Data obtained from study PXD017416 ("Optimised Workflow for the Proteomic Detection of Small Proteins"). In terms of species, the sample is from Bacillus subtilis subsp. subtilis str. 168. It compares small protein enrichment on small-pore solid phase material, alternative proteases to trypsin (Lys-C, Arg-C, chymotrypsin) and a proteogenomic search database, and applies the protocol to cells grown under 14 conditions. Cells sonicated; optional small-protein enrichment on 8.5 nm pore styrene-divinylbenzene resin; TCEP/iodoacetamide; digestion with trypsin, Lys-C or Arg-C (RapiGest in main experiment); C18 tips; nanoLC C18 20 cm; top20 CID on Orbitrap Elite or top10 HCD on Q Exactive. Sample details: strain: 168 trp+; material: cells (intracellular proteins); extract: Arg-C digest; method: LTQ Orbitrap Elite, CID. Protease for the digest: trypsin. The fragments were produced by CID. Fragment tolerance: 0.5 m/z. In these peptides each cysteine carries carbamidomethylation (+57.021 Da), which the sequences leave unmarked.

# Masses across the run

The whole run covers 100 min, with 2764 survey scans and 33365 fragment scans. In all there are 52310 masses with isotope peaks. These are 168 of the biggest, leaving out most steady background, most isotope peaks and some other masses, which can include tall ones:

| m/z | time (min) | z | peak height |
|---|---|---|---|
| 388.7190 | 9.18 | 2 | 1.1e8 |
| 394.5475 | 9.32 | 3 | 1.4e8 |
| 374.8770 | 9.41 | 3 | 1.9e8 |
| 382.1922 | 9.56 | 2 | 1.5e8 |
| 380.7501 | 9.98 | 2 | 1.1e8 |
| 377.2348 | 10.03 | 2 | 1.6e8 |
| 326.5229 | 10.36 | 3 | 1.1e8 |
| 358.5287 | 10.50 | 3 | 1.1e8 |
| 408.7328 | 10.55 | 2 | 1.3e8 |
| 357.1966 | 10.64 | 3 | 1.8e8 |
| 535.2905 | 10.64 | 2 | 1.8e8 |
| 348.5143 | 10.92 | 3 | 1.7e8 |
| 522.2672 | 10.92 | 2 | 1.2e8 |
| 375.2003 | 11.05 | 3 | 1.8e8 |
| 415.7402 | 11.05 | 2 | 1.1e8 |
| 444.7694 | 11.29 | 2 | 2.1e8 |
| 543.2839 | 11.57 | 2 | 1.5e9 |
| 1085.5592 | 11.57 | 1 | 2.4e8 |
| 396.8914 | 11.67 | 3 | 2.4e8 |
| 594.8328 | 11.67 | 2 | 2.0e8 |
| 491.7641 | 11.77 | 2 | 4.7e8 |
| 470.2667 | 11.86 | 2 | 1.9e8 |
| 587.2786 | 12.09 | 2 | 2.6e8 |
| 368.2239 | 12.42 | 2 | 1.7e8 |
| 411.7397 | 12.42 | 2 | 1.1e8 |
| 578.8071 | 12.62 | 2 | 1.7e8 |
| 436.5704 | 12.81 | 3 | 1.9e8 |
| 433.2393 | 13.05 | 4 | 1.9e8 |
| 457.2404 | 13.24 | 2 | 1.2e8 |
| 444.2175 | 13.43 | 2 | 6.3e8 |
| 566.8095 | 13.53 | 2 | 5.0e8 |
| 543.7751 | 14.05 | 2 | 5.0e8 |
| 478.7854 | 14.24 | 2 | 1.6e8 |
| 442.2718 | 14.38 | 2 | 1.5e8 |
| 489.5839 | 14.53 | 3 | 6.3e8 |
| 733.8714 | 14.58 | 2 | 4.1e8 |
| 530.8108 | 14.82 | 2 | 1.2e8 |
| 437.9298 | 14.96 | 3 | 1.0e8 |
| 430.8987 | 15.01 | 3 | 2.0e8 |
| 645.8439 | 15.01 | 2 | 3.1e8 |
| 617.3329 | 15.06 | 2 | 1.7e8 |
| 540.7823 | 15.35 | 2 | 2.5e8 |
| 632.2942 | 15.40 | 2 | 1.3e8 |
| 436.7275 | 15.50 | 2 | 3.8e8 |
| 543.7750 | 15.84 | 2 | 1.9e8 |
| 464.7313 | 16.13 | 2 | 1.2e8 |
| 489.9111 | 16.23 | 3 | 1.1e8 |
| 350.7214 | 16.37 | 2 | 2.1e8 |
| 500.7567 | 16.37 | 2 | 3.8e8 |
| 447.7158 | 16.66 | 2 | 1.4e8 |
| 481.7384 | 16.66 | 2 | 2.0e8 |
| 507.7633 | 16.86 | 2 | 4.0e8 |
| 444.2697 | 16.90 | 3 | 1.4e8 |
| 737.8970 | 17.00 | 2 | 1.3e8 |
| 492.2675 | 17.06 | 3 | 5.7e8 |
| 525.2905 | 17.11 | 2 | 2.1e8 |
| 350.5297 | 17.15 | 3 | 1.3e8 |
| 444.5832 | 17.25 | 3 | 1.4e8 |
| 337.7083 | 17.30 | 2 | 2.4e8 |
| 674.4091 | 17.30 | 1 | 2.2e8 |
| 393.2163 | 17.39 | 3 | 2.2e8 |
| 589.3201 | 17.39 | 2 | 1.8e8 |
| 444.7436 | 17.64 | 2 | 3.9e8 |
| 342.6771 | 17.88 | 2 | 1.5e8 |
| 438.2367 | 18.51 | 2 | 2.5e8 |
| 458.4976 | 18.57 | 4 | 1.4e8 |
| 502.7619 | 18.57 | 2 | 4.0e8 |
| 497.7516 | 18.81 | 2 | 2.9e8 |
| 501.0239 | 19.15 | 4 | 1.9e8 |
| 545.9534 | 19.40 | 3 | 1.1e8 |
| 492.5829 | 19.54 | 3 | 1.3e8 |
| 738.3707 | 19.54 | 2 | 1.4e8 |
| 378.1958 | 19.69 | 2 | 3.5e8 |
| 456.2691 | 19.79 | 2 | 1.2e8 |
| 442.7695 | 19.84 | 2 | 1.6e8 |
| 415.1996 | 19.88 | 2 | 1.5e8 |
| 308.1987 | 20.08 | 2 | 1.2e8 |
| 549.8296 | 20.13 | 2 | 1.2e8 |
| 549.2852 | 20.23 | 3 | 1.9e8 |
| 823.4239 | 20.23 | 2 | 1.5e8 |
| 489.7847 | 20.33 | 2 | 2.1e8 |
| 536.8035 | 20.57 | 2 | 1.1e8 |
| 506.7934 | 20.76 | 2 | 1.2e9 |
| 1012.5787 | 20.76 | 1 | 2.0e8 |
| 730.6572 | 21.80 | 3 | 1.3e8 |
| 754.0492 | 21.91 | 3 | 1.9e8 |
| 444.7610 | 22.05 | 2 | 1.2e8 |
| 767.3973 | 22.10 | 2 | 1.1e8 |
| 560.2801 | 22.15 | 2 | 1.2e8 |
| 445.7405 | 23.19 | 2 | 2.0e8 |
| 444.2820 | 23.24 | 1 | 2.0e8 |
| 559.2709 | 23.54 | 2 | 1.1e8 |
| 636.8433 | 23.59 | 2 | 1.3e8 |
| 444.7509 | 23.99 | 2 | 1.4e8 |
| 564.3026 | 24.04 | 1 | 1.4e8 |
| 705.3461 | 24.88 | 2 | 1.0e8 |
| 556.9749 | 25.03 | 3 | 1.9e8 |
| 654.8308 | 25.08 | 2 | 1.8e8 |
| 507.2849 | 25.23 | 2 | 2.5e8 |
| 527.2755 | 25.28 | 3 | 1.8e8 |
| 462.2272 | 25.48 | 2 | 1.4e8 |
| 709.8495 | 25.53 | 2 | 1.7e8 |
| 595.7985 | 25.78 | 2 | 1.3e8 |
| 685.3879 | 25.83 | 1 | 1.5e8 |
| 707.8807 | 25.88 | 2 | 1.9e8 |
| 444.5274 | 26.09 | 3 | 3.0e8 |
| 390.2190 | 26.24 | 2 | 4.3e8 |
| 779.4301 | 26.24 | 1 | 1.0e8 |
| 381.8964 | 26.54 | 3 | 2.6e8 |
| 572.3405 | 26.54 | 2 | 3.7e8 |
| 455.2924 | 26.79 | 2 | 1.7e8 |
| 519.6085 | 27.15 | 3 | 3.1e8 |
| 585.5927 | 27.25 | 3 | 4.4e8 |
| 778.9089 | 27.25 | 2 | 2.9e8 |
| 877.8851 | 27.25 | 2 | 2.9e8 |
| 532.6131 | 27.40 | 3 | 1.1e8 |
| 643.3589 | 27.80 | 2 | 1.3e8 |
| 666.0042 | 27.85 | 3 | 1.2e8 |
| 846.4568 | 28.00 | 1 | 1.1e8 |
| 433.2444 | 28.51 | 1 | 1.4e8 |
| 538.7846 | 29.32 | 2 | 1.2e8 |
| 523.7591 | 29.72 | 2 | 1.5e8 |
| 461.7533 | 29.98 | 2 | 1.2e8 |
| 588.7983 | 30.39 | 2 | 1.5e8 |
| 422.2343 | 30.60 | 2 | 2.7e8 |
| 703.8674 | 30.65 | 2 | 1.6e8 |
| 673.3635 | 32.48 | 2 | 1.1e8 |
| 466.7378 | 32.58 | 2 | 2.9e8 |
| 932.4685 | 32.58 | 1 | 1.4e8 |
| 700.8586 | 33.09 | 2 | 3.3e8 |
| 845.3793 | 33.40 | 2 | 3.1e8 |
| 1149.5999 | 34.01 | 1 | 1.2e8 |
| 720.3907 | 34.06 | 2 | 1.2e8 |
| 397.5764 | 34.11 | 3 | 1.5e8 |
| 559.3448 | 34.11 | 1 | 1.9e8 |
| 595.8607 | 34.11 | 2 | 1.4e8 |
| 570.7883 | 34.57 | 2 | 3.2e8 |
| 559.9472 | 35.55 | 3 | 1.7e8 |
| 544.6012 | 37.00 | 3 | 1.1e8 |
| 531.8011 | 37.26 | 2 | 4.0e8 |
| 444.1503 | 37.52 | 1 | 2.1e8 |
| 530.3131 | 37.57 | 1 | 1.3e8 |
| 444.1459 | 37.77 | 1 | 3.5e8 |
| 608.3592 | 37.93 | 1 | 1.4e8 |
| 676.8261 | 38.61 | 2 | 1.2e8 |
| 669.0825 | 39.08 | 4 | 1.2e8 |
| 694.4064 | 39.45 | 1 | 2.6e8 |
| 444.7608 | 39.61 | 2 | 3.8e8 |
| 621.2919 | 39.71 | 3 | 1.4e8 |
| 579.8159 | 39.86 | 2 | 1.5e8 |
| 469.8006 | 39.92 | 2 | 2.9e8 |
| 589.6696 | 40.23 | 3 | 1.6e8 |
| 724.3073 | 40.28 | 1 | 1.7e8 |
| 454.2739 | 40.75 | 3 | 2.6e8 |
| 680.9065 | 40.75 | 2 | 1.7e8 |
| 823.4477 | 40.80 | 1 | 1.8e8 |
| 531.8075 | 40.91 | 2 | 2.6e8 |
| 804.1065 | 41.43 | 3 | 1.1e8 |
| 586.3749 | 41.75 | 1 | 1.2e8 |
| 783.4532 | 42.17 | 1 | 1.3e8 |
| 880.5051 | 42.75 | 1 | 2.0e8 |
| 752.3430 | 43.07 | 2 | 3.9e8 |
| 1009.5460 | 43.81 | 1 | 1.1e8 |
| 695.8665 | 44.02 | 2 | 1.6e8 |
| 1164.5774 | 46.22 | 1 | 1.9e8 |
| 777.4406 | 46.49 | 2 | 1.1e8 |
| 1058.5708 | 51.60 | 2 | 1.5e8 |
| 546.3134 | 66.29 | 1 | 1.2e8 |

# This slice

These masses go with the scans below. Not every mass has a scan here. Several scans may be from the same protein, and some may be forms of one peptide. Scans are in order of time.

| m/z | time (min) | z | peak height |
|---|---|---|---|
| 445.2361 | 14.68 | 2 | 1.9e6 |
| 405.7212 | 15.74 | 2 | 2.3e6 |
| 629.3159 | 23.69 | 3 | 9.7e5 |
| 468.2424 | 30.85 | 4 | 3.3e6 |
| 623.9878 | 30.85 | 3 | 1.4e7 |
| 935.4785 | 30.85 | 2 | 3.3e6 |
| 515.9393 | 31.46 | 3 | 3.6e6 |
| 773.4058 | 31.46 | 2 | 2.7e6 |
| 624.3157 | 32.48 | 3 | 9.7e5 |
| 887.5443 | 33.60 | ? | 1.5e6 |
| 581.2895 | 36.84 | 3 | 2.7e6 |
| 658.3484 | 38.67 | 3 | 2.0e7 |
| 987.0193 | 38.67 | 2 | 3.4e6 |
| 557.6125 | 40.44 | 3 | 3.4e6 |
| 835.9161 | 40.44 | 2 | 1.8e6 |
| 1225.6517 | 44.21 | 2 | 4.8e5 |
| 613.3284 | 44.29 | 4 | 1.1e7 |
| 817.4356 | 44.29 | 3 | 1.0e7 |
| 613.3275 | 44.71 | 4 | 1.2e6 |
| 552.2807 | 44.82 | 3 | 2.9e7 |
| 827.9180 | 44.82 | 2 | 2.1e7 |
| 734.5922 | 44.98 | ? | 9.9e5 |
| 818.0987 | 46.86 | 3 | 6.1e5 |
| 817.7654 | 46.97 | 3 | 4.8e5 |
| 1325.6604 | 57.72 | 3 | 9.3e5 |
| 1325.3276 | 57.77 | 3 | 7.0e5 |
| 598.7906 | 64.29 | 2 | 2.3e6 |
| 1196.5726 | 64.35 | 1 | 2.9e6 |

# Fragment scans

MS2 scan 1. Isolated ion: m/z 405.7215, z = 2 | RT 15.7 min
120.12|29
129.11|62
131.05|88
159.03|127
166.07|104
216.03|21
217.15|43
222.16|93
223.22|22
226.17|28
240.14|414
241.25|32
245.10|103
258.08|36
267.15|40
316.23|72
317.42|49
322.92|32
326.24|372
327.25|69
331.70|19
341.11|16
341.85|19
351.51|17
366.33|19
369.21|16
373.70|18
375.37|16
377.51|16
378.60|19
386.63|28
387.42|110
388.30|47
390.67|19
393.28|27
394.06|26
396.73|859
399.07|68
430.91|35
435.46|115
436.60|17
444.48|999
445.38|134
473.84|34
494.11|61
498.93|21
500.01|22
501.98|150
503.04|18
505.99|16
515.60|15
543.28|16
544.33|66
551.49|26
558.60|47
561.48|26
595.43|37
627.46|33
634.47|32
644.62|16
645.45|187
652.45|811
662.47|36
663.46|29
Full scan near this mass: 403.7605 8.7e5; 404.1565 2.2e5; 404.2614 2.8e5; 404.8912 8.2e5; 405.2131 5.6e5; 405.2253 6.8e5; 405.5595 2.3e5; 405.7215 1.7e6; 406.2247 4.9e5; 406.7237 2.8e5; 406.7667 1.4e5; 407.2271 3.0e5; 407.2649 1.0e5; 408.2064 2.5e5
Peptide call: SAGTKVTF
Reliability: 0.99
Next best: none close
Fragment assignments:
| m/z | ion |
|---|---|
| 120.12 | immonium F |
| 131.05 | a2 |
| 159.03 | b2 |
| 166.07 | y1 |
| 216.03 | b3 |
| 267.15 | y2 |
| 396.73 | p-18^2 |
| 544.33 | b6 |
| 595.43 | y5 |
| 627.46 | b7-18 |
| 634.47 | y6-18 |
| 645.45 | b7 |
| 652.45 | y6 |

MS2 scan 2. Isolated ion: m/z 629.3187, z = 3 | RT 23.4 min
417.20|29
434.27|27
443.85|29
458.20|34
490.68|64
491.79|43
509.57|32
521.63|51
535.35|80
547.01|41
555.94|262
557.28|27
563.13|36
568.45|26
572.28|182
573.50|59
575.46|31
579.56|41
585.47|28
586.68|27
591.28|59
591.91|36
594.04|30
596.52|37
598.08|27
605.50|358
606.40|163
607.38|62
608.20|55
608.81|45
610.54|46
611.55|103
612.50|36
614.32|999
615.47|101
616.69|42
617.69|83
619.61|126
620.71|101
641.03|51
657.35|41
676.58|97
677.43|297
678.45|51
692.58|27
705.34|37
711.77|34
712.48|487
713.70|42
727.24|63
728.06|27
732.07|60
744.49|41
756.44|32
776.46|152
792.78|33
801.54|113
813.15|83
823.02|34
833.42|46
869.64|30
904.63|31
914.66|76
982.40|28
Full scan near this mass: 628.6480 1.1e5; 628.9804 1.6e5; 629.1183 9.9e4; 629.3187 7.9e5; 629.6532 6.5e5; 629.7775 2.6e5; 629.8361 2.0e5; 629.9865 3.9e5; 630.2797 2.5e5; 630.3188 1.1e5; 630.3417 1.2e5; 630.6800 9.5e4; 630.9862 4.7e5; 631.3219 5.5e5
Peptide call: KIM(ox)HMPDLQVAATCVR
Reliability: 0.55
Next best: KIMHM(ox)PDLQVAATCVR (0.40)
Fragment assignments (first sequence):
| m/z | ion |
|---|---|
| 434.27 | y3 |
| 535.35 | y4 |
| 555.94 | b9^2 |
| 605.50 | b10^2 |
| 657.35 | b5 |
| 676.58 | b12^2 |
| 677.43 | y6 |
| 678.45 | y6+i |
| 776.46 | y7 |
| 904.63 | y8 |

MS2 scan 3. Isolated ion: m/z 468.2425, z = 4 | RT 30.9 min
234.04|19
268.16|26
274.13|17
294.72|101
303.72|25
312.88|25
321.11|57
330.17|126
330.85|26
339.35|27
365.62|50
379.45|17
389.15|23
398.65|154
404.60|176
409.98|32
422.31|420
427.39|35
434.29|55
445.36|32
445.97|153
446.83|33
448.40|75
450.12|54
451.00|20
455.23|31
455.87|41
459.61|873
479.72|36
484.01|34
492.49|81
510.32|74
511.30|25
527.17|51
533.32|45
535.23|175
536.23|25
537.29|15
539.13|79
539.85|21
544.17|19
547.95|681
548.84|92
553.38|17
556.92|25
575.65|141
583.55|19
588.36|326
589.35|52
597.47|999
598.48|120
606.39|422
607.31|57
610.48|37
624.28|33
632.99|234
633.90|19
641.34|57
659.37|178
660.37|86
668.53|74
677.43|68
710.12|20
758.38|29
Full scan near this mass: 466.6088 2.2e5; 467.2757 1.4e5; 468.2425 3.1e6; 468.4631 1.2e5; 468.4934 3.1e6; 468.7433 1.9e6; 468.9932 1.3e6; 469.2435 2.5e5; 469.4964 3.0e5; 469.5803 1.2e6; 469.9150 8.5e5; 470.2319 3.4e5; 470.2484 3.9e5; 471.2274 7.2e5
Peptide call: KIMHMPDLQVAATCVR
Reliability: 0.99
Next best: none close
Fragment assignments:
| m/z | ion |
|---|---|
| 398.65 | b10^3 |
| 422.31 | b11^3 |
| 434.29 | y3 |
| 445.97 | b12^3 |
| 510.32 | b4 |
| 511.30 | b4+i |
| 535.23 | y4 |
| 536.23 | y4+i |
| 547.95 | b9^2 |
| 588.36 | b10-18^2 or y5-18 |
| 597.47 | b10^2 |
| 606.39 | y5 |
| 607.31 | y5+i |
| 632.99 | b11^2 |
| 641.34 | b5 |
| 659.37 | y6-18 or b12-18^2 |
| 677.43 | y6 |

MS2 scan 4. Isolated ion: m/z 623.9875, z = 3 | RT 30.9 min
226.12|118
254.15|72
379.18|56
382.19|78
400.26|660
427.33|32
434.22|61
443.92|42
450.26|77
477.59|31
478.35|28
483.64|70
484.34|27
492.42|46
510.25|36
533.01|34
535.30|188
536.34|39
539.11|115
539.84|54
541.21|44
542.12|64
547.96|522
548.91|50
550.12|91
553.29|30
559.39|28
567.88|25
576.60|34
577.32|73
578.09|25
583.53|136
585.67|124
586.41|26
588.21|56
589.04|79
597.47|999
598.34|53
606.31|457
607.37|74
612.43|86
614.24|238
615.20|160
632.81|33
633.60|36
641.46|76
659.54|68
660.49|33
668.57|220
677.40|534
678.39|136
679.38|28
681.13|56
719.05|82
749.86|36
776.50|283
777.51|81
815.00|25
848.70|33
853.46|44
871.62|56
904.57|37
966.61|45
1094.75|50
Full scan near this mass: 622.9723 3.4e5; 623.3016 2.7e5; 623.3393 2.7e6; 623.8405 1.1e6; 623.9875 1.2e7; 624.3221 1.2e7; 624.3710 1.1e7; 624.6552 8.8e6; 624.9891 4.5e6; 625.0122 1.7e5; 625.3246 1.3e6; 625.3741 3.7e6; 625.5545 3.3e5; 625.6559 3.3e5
The same neutral mass as scan 3, in a different charge state and at about the same time. The peaks in common include that scan's b4, b5, b9^2, b10^2, y3, y4, y5 and y6.
Peptide call: KIMHMPDLQVAATCVR
Reliability: 0.99
Next best: none close
Fragment assignments:
| m/z | ion |
|---|---|
| 434.22 | y3 |
| 492.42 | b4-18 |
| 510.25 | b4 |
| 535.30 | y4 |
| 536.34 | y4+i |
| 539.11 | b9-18^2 |
| 547.96 | b9^2 |
| 597.47 | b10^2 |
| 606.31 | y5 |
| 607.37 | y5+i |
| 641.46 | b5 |
| 668.57 | b12^2 |
| 677.40 | y6 |
| 678.39 | y6+i |
| 681.13 | y12^2 |
| 719.05 | b13^2 |
| 776.50 | y7 |
| 777.51 | y7+i |
| 815.00 | y14^2 |
| 853.46 | b7 |
| 871.62 | y15^2 |
| 904.57 | y8 |
| 966.61 | b8 |

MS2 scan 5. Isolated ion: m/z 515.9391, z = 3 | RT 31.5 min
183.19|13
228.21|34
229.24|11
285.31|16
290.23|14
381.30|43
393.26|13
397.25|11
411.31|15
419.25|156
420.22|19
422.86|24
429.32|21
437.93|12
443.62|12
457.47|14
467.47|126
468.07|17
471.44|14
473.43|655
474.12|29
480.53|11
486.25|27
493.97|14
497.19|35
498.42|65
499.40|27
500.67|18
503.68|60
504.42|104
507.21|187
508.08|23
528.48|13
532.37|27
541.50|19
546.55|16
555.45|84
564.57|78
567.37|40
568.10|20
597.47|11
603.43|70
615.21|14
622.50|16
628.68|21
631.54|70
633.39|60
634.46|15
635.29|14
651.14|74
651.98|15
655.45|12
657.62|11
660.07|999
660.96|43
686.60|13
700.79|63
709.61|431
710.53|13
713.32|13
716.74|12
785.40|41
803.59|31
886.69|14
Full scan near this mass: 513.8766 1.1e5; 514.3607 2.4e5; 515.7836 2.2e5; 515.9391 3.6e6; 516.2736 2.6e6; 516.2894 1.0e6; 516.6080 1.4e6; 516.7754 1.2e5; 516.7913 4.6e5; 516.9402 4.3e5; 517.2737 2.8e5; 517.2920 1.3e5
Peptide call: GAVGQQMLKTLEDR
Reliability: 0.99
Next best: none close
Fragment assignments:
| m/z | ion |
|---|---|
| 228.21 | b3 |
| 381.30 | y6^2 |
| 419.25 | y3 |
| 420.22 | y3+i |
| 467.47 | y12-18^3 |
| 473.43 | y12^3 |
| 532.37 | y4 |
| 555.45 | b11-18^2 |
| 564.57 | b11^2 |
| 567.37 | y9^2 |
| 631.54 | y10^2 |
| 633.39 | y5 |
| 634.46 | y5+i |
| 660.07 | y11^2 |
| 709.61 | y12^2 |
| 785.40 | b8 |

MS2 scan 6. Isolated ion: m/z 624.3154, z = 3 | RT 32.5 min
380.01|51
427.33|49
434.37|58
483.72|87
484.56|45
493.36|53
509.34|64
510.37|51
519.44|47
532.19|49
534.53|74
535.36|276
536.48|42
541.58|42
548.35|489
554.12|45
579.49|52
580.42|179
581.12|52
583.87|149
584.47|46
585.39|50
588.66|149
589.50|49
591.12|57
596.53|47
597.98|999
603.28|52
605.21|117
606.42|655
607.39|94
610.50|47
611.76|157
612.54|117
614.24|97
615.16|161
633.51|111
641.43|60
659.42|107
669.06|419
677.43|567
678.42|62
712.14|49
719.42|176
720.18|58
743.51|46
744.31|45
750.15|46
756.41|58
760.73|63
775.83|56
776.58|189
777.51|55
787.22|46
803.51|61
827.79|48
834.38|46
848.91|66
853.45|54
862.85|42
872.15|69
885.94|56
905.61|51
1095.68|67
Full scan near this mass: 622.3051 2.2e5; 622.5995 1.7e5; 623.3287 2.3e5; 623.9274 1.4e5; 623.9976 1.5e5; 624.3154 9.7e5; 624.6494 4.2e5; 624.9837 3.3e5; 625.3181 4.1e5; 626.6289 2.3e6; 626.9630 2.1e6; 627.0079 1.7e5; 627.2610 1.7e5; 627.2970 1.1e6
Relative to scan 3, the neutral mass is about 0.98 Da heavier. Shared peaks include that scan's b5, b9^2, y3, y4, y5 and y6.
Peptide call: KIMHMPDLQ(deam)VAATCVR
Reliability: 0.98
Next best: none close
Fragment assignments:
| m/z | ion |
|---|---|
| 434.37 | y3 |
| 483.72 | b8^2 |
| 493.36 | b4-17 |
| 535.36 | y4 |
| 536.48 | y4+i |
| 548.35 | b9^2 |
| 597.98 | b10^2 |
| 606.42 | y5 |
| 607.39 | y5+i |
| 633.51 | b11^2 |
| 641.43 | b5 |
| 659.42 | y6-18 |
| 669.06 | b12^2 |
| 677.43 | y6 |
| 678.42 | y6+i |
| 719.42 | b13^2 |
| 750.15 | y13^2 |
| 776.58 | y7 |
| 777.51 | y7+i |
| 853.45 | b7 |
| 872.15 | y15^2 |
| 905.61 | y8 |
| 1095.68 | b9 |

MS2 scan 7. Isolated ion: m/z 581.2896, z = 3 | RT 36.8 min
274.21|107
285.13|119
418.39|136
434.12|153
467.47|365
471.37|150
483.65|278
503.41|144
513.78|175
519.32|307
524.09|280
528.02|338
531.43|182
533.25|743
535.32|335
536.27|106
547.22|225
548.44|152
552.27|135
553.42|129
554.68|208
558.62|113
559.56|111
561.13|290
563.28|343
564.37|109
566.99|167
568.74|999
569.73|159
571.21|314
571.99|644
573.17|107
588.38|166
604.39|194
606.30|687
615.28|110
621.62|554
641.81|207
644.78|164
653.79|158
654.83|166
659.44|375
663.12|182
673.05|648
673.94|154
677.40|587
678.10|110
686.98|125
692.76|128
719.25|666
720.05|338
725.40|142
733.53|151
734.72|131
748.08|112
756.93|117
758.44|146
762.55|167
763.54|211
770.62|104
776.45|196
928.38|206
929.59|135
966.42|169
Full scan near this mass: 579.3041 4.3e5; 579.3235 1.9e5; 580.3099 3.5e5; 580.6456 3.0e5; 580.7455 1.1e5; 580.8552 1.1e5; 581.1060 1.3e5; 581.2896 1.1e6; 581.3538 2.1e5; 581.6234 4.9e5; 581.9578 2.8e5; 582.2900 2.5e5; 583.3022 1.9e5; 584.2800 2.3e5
Compared with scan 4, this peptide measures about 128.09 Da lighter. The peaks in common include scan 4's y3, y4, y5, y6 and y7. Moved by the same mass, divided by the ion's charge: scan 4's b7 to 725.40 (b6 here), b10^2 to 533.25 (b9^2 here), b12^2 to 604.39 (b11^2 here), b13^2 to 654.83 (b12^2 here).
Peptide call: IMHMPDLQVAATCVR
Reliability: 0.99
Next best: none close
Fragment assignments:
| m/z | ion |
|---|---|
| 274.21 | y2 |
| 434.12 | y3 |
| 533.25 | b9^2 |
| 535.32 | y4 |
| 536.27 | y4+i |
| 566.99 | y10^2 |
| 568.74 | b10^2 |
| 588.38 | y5-18 |
| 604.39 | b11^2 |
| 606.30 | y5 |
| 615.28 | y11^2 |
| 654.83 | b12^2 |
| 677.40 | y6 |
| 725.40 | b6 |
| 776.45 | y7 |
| 966.42 | b8 |

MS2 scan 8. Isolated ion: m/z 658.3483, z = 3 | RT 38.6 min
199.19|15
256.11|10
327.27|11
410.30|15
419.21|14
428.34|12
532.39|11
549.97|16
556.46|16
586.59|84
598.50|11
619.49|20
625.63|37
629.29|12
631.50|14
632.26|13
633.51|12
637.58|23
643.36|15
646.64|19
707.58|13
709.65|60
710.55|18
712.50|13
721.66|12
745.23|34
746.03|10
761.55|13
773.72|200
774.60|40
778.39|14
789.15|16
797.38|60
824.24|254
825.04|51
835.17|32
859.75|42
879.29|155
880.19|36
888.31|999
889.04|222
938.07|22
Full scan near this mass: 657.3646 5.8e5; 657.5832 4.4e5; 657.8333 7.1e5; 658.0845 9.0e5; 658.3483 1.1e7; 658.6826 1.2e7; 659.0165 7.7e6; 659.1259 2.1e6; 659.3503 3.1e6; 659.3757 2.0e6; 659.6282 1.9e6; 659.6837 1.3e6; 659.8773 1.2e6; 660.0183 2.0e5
Peptide call: VVGATGAVGQQMLKTLEDR
Reliability: 0.99
Next best: none close
Fragment assignments:
| m/z | ion |
|---|---|
| 586.59 | y17-18^3 |
| 625.63 | y18^3 |
| 709.65 | y12^2 |
| 745.23 | y13^2 |
| 773.72 | y14^2 |
| 824.24 | y15^2 |
| 859.75 | y16^2 |
| 879.29 | y17-18^2 or y17-17^2 |
| 888.31 | y17^2 |

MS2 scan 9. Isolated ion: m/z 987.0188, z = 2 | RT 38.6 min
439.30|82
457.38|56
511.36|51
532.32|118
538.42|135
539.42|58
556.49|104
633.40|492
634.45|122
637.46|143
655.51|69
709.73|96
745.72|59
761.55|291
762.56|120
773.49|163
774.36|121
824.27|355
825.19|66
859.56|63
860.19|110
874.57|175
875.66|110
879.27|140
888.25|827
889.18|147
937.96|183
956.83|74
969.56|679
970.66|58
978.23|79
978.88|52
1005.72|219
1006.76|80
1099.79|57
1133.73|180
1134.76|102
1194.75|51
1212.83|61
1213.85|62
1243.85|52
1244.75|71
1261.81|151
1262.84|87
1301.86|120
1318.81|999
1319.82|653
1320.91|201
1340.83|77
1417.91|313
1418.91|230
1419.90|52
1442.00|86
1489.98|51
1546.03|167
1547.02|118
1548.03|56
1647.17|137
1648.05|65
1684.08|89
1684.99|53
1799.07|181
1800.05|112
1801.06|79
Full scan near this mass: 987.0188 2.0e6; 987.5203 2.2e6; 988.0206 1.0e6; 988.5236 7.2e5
The same neutral mass as scan 8, at another charge and at about the same time. Recurring here: scan 8's y12^2, y14^2, y15^2, y16^2 and y17^2.
Peptide call: VVGATGAVGQQMLKTLEDR
Reliability: 0.99
Next best: none close
Fragment assignments:
| m/z | ion |
|---|---|
| 457.38 | a6 |
| 532.32 | y4 |
| 538.42 | b7-18 |
| 556.49 | b7 |
| 633.40 | y5 |
| 634.45 | y5+i |
| 637.46 | b8-18 |
| 655.51 | b8 |
| 709.73 | y12^2 |
| 761.55 | y6 |
| 762.56 | y6+i |
| 773.49 | y14^2 |
| 824.27 | y15^2 |
| 859.56 | y16^2 |
| 874.57 | y7 |
| 875.66 | y7+i |
| 879.27 | y17-18^2 |
| 888.25 | y17^2 |
| 937.96 | y18^2 |
| 978.23 | p-18^2 |
| 1005.72 | y8 |
| 1006.76 | y8+i |
| 1099.79 | b12 |
| 1133.73 | y9 |
| 1134.76 | y9+i |
| 1194.75 | b13-18 |
| 1212.83 | b13 |
| 1243.85 | y10-18 |
| 1244.75 | y10-17 |
| 1261.81 | y10 |
| 1262.84 | y10+i |
| 1301.86 | y11-17 |
| 1318.81 | y11 |
| 1319.82 | y11+i |
| 1340.83 | b14 |
| 1417.91 | y12 |
| 1418.91 | y12+i |
| 1442.00 | b15 |
| 1546.03 | y14 |
| 1547.02 | y14+i |
| 1647.17 | y15 |
| 1648.05 | y15+i |
| 1684.08 | b17 |
| 1684.99 | b17+i |
| 1799.07 | b18 |
| 1800.05 | b18+i |

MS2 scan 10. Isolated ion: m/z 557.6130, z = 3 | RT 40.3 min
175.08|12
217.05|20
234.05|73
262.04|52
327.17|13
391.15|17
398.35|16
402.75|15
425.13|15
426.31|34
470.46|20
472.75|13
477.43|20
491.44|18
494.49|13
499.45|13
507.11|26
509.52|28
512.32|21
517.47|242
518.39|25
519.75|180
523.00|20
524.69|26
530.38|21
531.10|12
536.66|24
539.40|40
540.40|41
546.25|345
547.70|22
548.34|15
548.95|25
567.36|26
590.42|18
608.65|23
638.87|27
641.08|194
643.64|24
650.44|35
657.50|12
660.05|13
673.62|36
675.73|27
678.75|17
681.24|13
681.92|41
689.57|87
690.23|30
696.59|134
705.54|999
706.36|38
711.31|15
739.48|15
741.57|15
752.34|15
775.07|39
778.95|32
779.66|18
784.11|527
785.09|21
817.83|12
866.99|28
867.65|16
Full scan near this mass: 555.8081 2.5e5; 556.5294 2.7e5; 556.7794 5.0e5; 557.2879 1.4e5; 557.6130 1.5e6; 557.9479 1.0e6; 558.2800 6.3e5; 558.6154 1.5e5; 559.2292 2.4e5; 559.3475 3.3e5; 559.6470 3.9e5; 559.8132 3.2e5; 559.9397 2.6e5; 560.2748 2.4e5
Peptide call: NFEM(ox)DTLTLLSSKR
Reliability: 0.99
Next best: none close
Fragment assignments:
| m/z | ion |
|---|---|
| 234.05 | a2 |
| 262.04 | b2 |
| 519.75 | y13^3 |
| 567.36 | y10^2 |
| 641.08 | y11^2 |
| 696.59 | y12-18^2 |
| 705.54 | y12^2 |
| 778.95 | y13^2 |

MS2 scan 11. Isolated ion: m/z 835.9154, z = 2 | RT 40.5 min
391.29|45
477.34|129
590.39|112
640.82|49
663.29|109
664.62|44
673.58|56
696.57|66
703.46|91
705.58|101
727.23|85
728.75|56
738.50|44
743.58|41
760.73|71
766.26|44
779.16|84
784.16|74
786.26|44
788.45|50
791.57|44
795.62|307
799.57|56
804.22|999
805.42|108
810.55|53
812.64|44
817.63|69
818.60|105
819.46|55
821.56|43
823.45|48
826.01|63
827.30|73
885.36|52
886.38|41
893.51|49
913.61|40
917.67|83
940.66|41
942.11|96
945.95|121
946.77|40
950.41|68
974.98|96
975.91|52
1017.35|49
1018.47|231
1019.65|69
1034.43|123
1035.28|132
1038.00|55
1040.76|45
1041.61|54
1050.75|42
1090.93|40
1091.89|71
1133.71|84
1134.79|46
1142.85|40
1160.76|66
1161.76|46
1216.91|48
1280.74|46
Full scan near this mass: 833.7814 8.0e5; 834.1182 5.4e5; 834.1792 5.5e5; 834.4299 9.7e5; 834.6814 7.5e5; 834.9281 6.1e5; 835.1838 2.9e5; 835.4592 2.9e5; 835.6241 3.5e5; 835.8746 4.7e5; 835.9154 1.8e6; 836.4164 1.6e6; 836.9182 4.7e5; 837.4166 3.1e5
Peptide call: NFEM(ox)DTLTLLSSKR
Reliability: 0.99
Next best: none close
Fragment assignments:
| m/z | ion |
|---|---|
| 391.29 | b3 |
| 477.34 | y4 |
| 590.39 | y5 |
| 703.46 | y6 |
| 705.58 | y12^2 |
| 779.16 | y13^2 |
| 917.67 | y8 |
| 950.41 | b8-18 |
| 1018.47 | y9 |
| 1019.65 | y9+i |
| 1133.71 | y10 |
| 1134.79 | y10+i |
| 1280.74 | y11 |

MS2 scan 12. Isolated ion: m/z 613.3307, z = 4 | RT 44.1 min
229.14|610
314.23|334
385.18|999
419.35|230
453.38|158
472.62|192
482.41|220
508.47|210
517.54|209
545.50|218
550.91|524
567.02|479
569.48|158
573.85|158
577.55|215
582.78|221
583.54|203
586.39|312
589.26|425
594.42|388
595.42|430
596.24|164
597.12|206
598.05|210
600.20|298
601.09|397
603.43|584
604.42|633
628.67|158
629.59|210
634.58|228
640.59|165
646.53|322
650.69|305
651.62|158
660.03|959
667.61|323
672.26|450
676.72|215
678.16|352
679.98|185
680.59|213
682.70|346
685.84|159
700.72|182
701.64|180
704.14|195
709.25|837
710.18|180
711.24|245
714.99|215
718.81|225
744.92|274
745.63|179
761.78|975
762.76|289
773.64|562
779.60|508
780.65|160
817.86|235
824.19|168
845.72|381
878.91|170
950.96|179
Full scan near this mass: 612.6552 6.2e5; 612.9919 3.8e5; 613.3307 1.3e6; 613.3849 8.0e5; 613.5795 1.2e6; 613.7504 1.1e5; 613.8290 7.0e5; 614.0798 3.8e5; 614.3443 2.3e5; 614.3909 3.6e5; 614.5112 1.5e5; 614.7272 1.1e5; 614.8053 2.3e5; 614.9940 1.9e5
Against scan 8, this peptide measures about 477.27 Da heavier. Shared peaks include scan 8's y12^2, y13^2, y14^2 and y15^2.
Peptide call: GLHVAVVGATGAVGQQMLKTLEDR
Reliability: 0.99
Next best: none close
Fragment assignments:
| m/z | ion |
|---|---|
| 419.35 | y3 |
| 453.38 | b10^2 |
| 508.47 | b12-18^2 |
| 517.54 | b12^2 |
| 567.02 | b13^2 |
| 595.42 | b14^2 |
| 640.59 | b20^3 |
| 678.16 | b21^3 |
| 709.25 | y12^2 |
| 744.92 | y13^2 |
| 773.64 | y14^2 |
| 824.19 | y15^2 |
| 845.72 | b18^2 |

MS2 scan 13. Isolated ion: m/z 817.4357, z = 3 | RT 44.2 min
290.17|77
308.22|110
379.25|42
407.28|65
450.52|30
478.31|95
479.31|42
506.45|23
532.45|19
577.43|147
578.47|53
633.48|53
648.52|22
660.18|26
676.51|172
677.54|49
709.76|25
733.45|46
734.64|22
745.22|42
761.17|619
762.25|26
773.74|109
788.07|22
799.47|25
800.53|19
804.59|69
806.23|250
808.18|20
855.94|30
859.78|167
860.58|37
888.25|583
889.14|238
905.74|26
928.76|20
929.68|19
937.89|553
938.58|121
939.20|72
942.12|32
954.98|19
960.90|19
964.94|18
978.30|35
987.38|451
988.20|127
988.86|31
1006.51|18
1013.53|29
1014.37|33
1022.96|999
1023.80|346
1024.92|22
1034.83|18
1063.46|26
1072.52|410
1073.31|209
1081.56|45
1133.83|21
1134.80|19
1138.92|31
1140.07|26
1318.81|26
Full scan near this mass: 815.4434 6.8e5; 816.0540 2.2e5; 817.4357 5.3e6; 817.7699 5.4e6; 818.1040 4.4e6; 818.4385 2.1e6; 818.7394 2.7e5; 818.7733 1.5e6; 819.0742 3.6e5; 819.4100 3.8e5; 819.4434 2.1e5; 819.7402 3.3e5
Relative to scan 8, this peptide measures about 477.26 Da heavier. The peaks in common include scan 8's y13^2, y14^2, y16^2 and y17^2.
Peptide call: GLHVAVVGATGAVGQQMLKTLEDR
Reliability: 0.99
Next best: none close
Fragment assignments:
| m/z | ion |
|---|---|
| 308.22 | b3 |
| 379.25 | a4 |
| 407.28 | b4 |
| 478.31 | b5 |
| 577.43 | b6 |
| 578.47 | b6+i |
| 633.48 | y5 |
| 676.51 | b7 |
| 677.54 | b7+i |
| 733.45 | b8 |
| 734.64 | b8+i |
| 745.22 | y13^2 |
| 761.17 | y22^3 |
| 773.74 | y14^2 |
| 804.59 | b9 |
| 859.78 | y16^2 |
| 888.25 | y17^2 |
| 937.89 | y18^2 |
| 987.38 | y19^2 |
| 1022.96 | y20^2 |
| 1072.52 | y21^2 |
| 1318.81 | y11 |

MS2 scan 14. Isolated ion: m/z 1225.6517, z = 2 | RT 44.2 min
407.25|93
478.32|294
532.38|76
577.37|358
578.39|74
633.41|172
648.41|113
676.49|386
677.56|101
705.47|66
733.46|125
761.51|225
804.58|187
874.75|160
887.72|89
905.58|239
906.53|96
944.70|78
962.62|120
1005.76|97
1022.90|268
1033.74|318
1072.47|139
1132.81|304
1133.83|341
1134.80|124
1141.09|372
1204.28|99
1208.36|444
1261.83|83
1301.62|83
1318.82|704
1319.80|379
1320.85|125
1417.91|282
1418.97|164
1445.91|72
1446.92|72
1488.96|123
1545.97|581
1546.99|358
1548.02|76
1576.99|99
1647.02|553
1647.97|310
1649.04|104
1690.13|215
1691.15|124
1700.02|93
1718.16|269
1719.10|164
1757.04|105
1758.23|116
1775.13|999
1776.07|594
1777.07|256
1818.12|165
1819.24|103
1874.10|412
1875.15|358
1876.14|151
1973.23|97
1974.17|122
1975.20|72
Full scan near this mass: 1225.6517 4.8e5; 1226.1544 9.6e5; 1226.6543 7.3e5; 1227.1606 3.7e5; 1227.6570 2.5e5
Same neutral mass as scan 13, in a different charge state and at about the same time. Shared peaks include that scan's b5, b6, b7, b8, b9, y5, y11 and y20^2.
Peptide call: GLHVAVVGATGAVGQQMLKTLEDR
Reliability: 0.99
Next best: none close
Fragment assignments:
| m/z | ion |
|---|---|
| 407.25 | b4 |
| 478.32 | b5 |
| 532.38 | y4 |
| 577.37 | b6 |
| 578.39 | b6+i |
| 633.41 | y5 |
| 676.49 | b7 |
| 677.56 | b7+i |
| 705.47 | a8 |
| 733.46 | b8 |
| 761.51 | y6 |
| 804.58 | b9 |
| 874.75 | y7 |
| 887.72 | b10-18 |
| 905.58 | b10 |
| 906.53 | b10+i |
| 944.70 | b11-18 |
| 962.62 | b11 |
| 1005.76 | y8 |
| 1022.90 | y20^2 |
| 1033.74 | b12 |
| 1072.47 | y21^2 or b22-18^2 |
| 1132.81 | b13 |
| 1133.83 | y9 |
| 1134.80 | y9+i |
| 1141.09 | y22^2 |
| 1261.83 | y10 |
| 1318.82 | y11 |
| 1319.80 | y11+i |
| 1417.91 | y12 |
| 1418.97 | y12+i |
| 1445.91 | b16 |
| 1446.92 | b16+i |
| 1488.96 | y13 |
| 1545.97 | y14 |
| 1546.99 | y14+i |
| 1576.99 | b17 |
| 1647.02 | y15 |
| 1647.97 | y15+i |
| 1690.13 | b18 |
| 1691.15 | b18+i |
| 1700.02 | y16-18 |
| 1718.16 | y16 |
| 1719.10 | y16+i |
| 1757.04 | y17-18 |
| 1758.23 | y17-18+i |
| 1775.13 | y17 |
| 1776.07 | y17+i |
| 1818.12 | b19 |
| 1819.24 | b19+i |
| 1874.10 | y18 |
| 1875.15 | y18+i |
| 1973.23 | y19 |
| 1974.17 | y19+i |

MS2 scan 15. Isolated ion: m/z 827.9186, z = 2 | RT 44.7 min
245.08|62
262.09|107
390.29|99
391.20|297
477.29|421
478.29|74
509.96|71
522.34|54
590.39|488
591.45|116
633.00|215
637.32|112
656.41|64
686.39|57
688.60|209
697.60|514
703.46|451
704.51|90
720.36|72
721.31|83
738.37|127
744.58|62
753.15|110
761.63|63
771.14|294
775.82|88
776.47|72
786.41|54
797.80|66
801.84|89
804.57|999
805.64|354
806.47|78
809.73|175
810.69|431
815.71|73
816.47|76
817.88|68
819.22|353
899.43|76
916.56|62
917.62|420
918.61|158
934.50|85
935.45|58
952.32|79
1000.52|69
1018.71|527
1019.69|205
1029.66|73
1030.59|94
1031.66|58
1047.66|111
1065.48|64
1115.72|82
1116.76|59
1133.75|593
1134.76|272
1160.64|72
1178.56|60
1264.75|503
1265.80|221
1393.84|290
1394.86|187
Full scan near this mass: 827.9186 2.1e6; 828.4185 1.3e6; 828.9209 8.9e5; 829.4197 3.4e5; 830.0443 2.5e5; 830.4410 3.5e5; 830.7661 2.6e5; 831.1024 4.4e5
Relative to scan 11, this peptide measures about 15.99 Da lighter. The peaks in common include scan 11's b3, y4, y5, y6, y8, y9 and y10. Moved by the same mass, divided by the ion's charge: scan 11's y11 to 1264.75, y12^2 to 697.60, y13^2 to 771.14.
Peptide call: NFEMDTLTLLSSKR
Reliability: 0.99
Next best: none close
Fragment assignments:
| m/z | ion |
|---|---|
| 245.08 | b2-17 |
| 262.09 | b2 |
| 390.29 | y3 |
| 391.20 | b3 |
| 477.29 | y4 |
| 478.29 | y4+i |
| 509.96 | y9^2 |
| 522.34 | b4 |
| 590.39 | y5 |
| 591.45 | y5+i |
| 633.00 | y11^2 |
| 637.32 | b5 |
| 686.39 | y6-17 |
| 688.60 | y12-18^2 |
| 697.60 | y12^2 |
| 703.46 | y6 |
| 704.51 | y6+i |
| 720.36 | b6-18 |
| 721.31 | b6-17 |
| 738.37 | b6 |
| 771.14 | y13^2 |
| 804.57 | y7 |
| 805.64 | y7+i |
| 819.22 | p-18^2 |
| 917.62 | y8 |
| 918.61 | y8+i |
| 934.50 | b8-18 |
| 1018.71 | y9 |
| 1019.69 | y9+i |
| 1047.66 | b9-18 |
| 1065.48 | b9 |
| 1115.72 | y10-18 |
| 1133.75 | y10 |
| 1134.76 | y10+i |
| 1160.64 | b10-18 |
| 1178.56 | b10 |
| 1264.75 | y11 |
| 1265.80 | y11+i |
| 1393.84 | y12 |
| 1394.86 | y12+i |

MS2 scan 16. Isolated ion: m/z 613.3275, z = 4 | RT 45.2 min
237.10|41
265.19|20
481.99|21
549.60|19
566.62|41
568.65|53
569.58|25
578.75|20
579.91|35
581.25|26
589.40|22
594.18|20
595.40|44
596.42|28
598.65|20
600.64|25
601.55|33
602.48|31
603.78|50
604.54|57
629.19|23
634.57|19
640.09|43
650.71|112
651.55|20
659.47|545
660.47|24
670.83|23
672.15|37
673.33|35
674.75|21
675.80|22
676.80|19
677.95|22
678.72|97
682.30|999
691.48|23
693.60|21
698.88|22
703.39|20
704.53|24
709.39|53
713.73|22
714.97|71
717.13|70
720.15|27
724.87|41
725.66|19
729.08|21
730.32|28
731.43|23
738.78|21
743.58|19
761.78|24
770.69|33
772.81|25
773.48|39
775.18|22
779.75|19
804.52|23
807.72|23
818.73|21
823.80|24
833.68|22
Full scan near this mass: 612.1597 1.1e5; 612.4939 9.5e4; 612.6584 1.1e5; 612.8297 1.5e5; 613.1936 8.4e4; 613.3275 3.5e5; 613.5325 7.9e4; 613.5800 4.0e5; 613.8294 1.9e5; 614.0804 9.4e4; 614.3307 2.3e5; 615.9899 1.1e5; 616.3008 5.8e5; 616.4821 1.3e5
Peptide call: GLHVAVVGATGAVGQQMLKTLEDR
Reliability: 0.98
Next best: none close
Fragment assignments:
| m/z | ion |
|---|---|
| 650.71 | b15-18^2 or b15-17^2 |
| 659.47 | b15^2 |
| 682.30 | y20^3 |
| 804.52 | b9 |

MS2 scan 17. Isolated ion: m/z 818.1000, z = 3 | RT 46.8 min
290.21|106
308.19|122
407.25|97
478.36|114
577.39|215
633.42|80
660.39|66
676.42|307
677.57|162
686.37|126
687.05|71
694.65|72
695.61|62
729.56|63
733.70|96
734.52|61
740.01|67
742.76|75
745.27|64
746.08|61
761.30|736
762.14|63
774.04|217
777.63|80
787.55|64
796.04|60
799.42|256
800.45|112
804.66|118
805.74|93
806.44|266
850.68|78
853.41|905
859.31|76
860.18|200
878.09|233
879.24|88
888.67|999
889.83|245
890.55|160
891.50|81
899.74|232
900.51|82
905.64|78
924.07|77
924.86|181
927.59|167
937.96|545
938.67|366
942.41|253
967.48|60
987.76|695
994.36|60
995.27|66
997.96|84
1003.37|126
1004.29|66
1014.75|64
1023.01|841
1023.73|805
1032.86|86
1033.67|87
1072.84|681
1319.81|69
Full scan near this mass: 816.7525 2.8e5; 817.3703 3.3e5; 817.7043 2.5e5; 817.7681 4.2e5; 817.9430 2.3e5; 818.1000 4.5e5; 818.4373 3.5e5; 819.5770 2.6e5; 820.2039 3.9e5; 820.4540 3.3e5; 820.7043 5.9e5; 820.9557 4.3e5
Peptide call: GLHVAVVGATGAVGQ(deam)QMLKTLEDR at M+1
Reliability: 0.45
Next best: GLHVAVVGATGAVGQQ(deam)MLKTLEDR at M+1 (0.45)
Fragment assignments (first sequence):
| m/z | ion |
|---|---|
| 290.21 | y2 |
| 308.19 | b3 |
| 407.25 | b4 |
| 478.36 | b5 |
| 577.39 | b6 |
| 633.42 | y5 |
| 676.42 | b7 |
| 677.57 | b7+i |
| 745.27 | y13^2 |
| 761.30 | y6 |
| 762.14 | y6+i |
| 774.04 | y14^2 |
| 804.66 | b9 |
| 860.18 | y16^2 |
| 888.67 | y17^2 |
| 905.64 | b10 |
| 937.96 | y18^2 |
| 987.76 | y19^2 |
| 1023.01 | y20^2 |
| 1033.67 | b12 |
| 1072.84 | y21^2 |
| 1319.81 | y11 |

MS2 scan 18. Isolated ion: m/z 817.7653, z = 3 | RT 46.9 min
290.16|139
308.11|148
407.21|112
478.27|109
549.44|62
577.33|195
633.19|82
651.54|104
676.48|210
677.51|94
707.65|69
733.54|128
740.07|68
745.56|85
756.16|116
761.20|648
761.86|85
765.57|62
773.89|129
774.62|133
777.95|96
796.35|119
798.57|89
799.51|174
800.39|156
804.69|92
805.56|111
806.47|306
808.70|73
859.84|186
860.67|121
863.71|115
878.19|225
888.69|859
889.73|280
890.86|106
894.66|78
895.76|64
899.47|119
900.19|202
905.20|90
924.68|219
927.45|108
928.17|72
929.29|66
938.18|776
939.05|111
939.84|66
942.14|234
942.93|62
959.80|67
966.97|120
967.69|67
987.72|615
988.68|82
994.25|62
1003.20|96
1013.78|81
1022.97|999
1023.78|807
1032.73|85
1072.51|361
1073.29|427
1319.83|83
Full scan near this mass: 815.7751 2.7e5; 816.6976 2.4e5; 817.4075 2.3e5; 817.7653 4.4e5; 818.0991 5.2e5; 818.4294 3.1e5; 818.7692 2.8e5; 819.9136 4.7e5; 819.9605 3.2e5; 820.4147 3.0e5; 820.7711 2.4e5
Relative to scan 14, this peptide measures about 0.99 Da heavier. Recurring here: that scan's b4, b5, b6, b7, b8, y5 and y20^2.
Peptide call: GLHVAVVGATGAVGQ(deam)QMLKTLEDR
Reliability: 0.50
Next best: GLHVAVVGATGAVGQQ(deam)MLKTLEDR (0.40)
Fragment assignments (first sequence):
| m/z | ion |
|---|---|
| 290.16 | y2 |
| 308.11 | b3 |
| 407.21 | b4 |
| 478.27 | b5 |
| 549.44 | a6 |
| 577.33 | b6 |
| 633.19 | y5 |
| 676.48 | b7 |
| 677.51 | b7+i |
| 733.54 | b8 |
| 745.56 | y13^2 |
| 761.20 | y6 or y22^3 |
| 773.89 | y14^2 |
| 859.84 | y16^2 |
| 888.69 | y17^2 |
| 938.18 | y18^2 |
| 987.72 | y19^2 |
| 1022.97 | y20^2 |
| 1072.51 | y21^2 |
| 1319.83 | y11 |

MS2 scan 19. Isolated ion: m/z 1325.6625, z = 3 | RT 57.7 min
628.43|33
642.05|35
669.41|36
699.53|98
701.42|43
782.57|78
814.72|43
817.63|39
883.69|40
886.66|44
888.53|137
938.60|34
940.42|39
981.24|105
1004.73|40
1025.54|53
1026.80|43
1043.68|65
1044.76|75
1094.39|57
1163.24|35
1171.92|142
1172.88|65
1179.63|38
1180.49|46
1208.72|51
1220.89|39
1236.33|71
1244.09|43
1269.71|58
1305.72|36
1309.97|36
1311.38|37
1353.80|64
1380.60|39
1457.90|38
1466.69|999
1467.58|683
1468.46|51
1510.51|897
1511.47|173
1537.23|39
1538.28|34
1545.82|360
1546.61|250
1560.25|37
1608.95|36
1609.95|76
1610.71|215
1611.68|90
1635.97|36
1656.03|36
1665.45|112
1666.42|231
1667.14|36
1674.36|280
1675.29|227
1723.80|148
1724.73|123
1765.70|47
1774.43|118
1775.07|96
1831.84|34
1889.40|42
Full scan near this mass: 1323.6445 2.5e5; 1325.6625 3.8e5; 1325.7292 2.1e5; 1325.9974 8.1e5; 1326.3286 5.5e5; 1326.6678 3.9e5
Peptide call: GQELTVQEASPESFEGVNIALFSAGGSVSQ(deam)ALAPEAVKR
Reliability: 0.70
Next best: GQELTVQEASPESFEGVN(deam)IALFSAGGSVSQALAPEAVKR (0.05)
Fragment assignments (first sequence):
| m/z | ion |
|---|---|
| 628.43 | b6 |
| 699.53 | y6 |
| 883.69 | y8 |
| 888.53 | y18^2 |
| 938.60 | b9-18 |
| 1043.68 | b10 |
| 1094.39 | y22^2 |
| 1171.92 | y24^2 |
| 1208.72 | b23-18^2 |
| 1244.09 | b24-18^2 |
| 1466.69 | y29^2 |
| 1510.51 | y30^2 |
| 1545.82 | y31^2 |
| 1610.71 | y32^2 or y17-18 |
| 1665.45 | y33-18^2 |
| 1674.36 | y33^2 |
| 1723.80 | y34^2 |
| 1774.43 | y35^2 |

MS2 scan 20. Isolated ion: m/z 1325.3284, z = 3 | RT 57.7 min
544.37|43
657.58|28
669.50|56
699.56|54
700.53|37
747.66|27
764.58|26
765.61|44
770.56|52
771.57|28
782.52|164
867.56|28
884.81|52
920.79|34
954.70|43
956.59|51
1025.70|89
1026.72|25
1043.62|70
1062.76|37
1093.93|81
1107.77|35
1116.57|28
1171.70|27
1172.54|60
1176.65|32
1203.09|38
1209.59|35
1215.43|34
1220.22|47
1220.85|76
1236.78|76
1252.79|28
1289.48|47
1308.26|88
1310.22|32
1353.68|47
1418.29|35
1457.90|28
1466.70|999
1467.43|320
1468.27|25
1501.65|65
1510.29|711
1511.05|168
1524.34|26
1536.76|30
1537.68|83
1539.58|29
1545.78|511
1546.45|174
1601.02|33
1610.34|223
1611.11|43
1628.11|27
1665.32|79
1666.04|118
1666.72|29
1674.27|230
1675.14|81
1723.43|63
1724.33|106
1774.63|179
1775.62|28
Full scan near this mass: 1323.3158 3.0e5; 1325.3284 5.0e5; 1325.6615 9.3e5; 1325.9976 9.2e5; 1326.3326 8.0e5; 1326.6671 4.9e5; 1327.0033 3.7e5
Peptide call: GQELTVQEASPESFEGVNIALFSAGGSVSQALAPEAVKR
Reliability: 0.90
Next best: none close
Fragment assignments:
| m/z | ion |
|---|---|
| 699.56 | y6 |
| 770.56 | y7 |
| 771.57 | y7+i |
| 954.70 | y9 |
| 956.59 | b9 |
| 1043.62 | b10 |
| 1093.93 | y22^2 |
| 1171.70 | y24^2 |
| 1466.70 | y29^2 |
| 1537.68 | b31-18^2 or b31-17^2 |
| 1545.78 | y31^2 |
| 1546.45 | b31^2 |
| 1674.27 | y33^2 |
| 1723.43 | y34^2 |

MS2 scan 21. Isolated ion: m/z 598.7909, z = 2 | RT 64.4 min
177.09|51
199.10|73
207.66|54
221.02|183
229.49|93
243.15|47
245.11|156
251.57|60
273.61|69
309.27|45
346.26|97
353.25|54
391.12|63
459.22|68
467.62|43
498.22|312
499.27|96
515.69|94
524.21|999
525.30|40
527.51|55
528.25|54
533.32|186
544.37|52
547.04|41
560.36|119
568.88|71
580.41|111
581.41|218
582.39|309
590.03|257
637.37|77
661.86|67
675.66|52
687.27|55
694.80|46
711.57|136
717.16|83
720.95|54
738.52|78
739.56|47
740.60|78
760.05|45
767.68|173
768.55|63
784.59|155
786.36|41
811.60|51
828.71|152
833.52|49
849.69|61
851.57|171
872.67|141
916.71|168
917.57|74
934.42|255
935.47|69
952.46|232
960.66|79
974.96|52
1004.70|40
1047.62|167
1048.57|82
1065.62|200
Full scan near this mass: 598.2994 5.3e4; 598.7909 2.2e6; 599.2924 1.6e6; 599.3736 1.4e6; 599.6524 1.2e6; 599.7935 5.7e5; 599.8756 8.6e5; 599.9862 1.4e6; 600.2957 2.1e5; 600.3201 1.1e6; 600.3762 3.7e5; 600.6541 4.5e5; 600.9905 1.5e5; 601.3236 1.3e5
Relative to scan 15, the neutral mass is about 458.26 Da lighter. Shared peaks include scan 15's b3, b5 and b9. Moved by the same mass: that scan's y7 to 346.26 (y3 here), y8 to 459.22 (y4 here), y9 to 560.36 (y5 here).
Peptide call: NFEMDTLTLL
Reliability: 0.99
Next best: none close
Fragment assignments:
| m/z | ion |
|---|---|
| 245.11 | b2-17 or y2 |
| 346.26 | y3 |
| 391.12 | b3 |
| 459.22 | y4 |
| 560.36 | y5 |
| 590.03 | p-18^2 |
| 637.37 | b5 |
| 833.52 | b7-18 |
| 851.57 | b7 |
| 934.42 | b8-18 |
| 952.46 | b8 |
| 1047.62 | b9-18 |
| 1065.62 | b9 |

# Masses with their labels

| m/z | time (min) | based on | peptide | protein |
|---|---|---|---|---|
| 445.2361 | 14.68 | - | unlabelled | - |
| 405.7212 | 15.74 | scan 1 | SAGTKVTF | asd |
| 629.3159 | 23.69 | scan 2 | KIM(ox)HMPDLQVAATCVR (site uncertain) | asd |
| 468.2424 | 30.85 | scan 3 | KIMHMPDLQVAATCVR | asd |
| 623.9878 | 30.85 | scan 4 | KIMHMPDLQVAATCVR | asd |
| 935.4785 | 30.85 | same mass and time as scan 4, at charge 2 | KIMHMPDLQVAATCVR | asd |
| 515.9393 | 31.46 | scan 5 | GAVGQQMLKTLEDR | asd |
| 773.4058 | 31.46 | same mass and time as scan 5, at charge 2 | GAVGQQMLKTLEDR | asd |
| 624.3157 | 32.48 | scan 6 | KIMHMPDLQ(deam)VAATCVR | asd |
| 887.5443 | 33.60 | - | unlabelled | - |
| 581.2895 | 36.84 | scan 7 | IMHMPDLQVAATCVR | asd |
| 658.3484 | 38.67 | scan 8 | VVGATGAVGQQMLKTLEDR | asd |
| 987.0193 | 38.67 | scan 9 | VVGATGAVGQQMLKTLEDR | asd |
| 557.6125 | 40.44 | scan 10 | NFEM(ox)DTLTLLSSKR | asd |
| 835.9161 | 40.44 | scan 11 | NFEM(ox)DTLTLLSSKR | asd |
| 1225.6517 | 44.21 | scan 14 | GLHVAVVGATGAVGQQMLKTLEDR | asd |
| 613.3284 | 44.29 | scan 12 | GLHVAVVGATGAVGQQMLKTLEDR | asd |
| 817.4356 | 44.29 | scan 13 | GLHVAVVGATGAVGQQMLKTLEDR | asd |
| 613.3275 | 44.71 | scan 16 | GLHVAVVGATGAVGQQMLKTLEDR | asd |
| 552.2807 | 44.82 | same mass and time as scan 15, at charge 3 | NFEMDTLTLLSSKR | asd |
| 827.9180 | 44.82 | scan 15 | NFEMDTLTLLSSKR | asd |
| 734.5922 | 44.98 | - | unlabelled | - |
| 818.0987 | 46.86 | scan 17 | GLHVAVVGATGAVGQ(deam)QMLKTLEDR at M+1 (uncertain) | asd |
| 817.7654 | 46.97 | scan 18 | GLHVAVVGATGAVGQ(deam)QMLKTLEDR (site uncertain) | asd |
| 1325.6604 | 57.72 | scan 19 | GQELTVQEASPESFEGVNIALFSAGGSVSQ(deam)ALAPEAVKR (uncertain) | asd, if the peptide is right |
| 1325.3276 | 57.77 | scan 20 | GQELTVQEASPESFEGVNIALFSAGGSVSQALAPEAVKR | asd |
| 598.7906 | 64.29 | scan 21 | NFEMDTLTLL | asd |
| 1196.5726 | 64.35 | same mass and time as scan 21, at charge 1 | NFEMDTLTLL | asd |

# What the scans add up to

- Scans 1, 2, 3, 4, 5, 6, 7, 8, 9, 10, 11, 12, 13, 14, 15, 16, 17, 18, 20 and 21: 9 peptides of Aspartate-semialdehyde dehydrogenase (asd, Q04797). These scans cover residues 4-49, 51-89 and 228-243 of its 346 residues. Scan 19 may belong here too.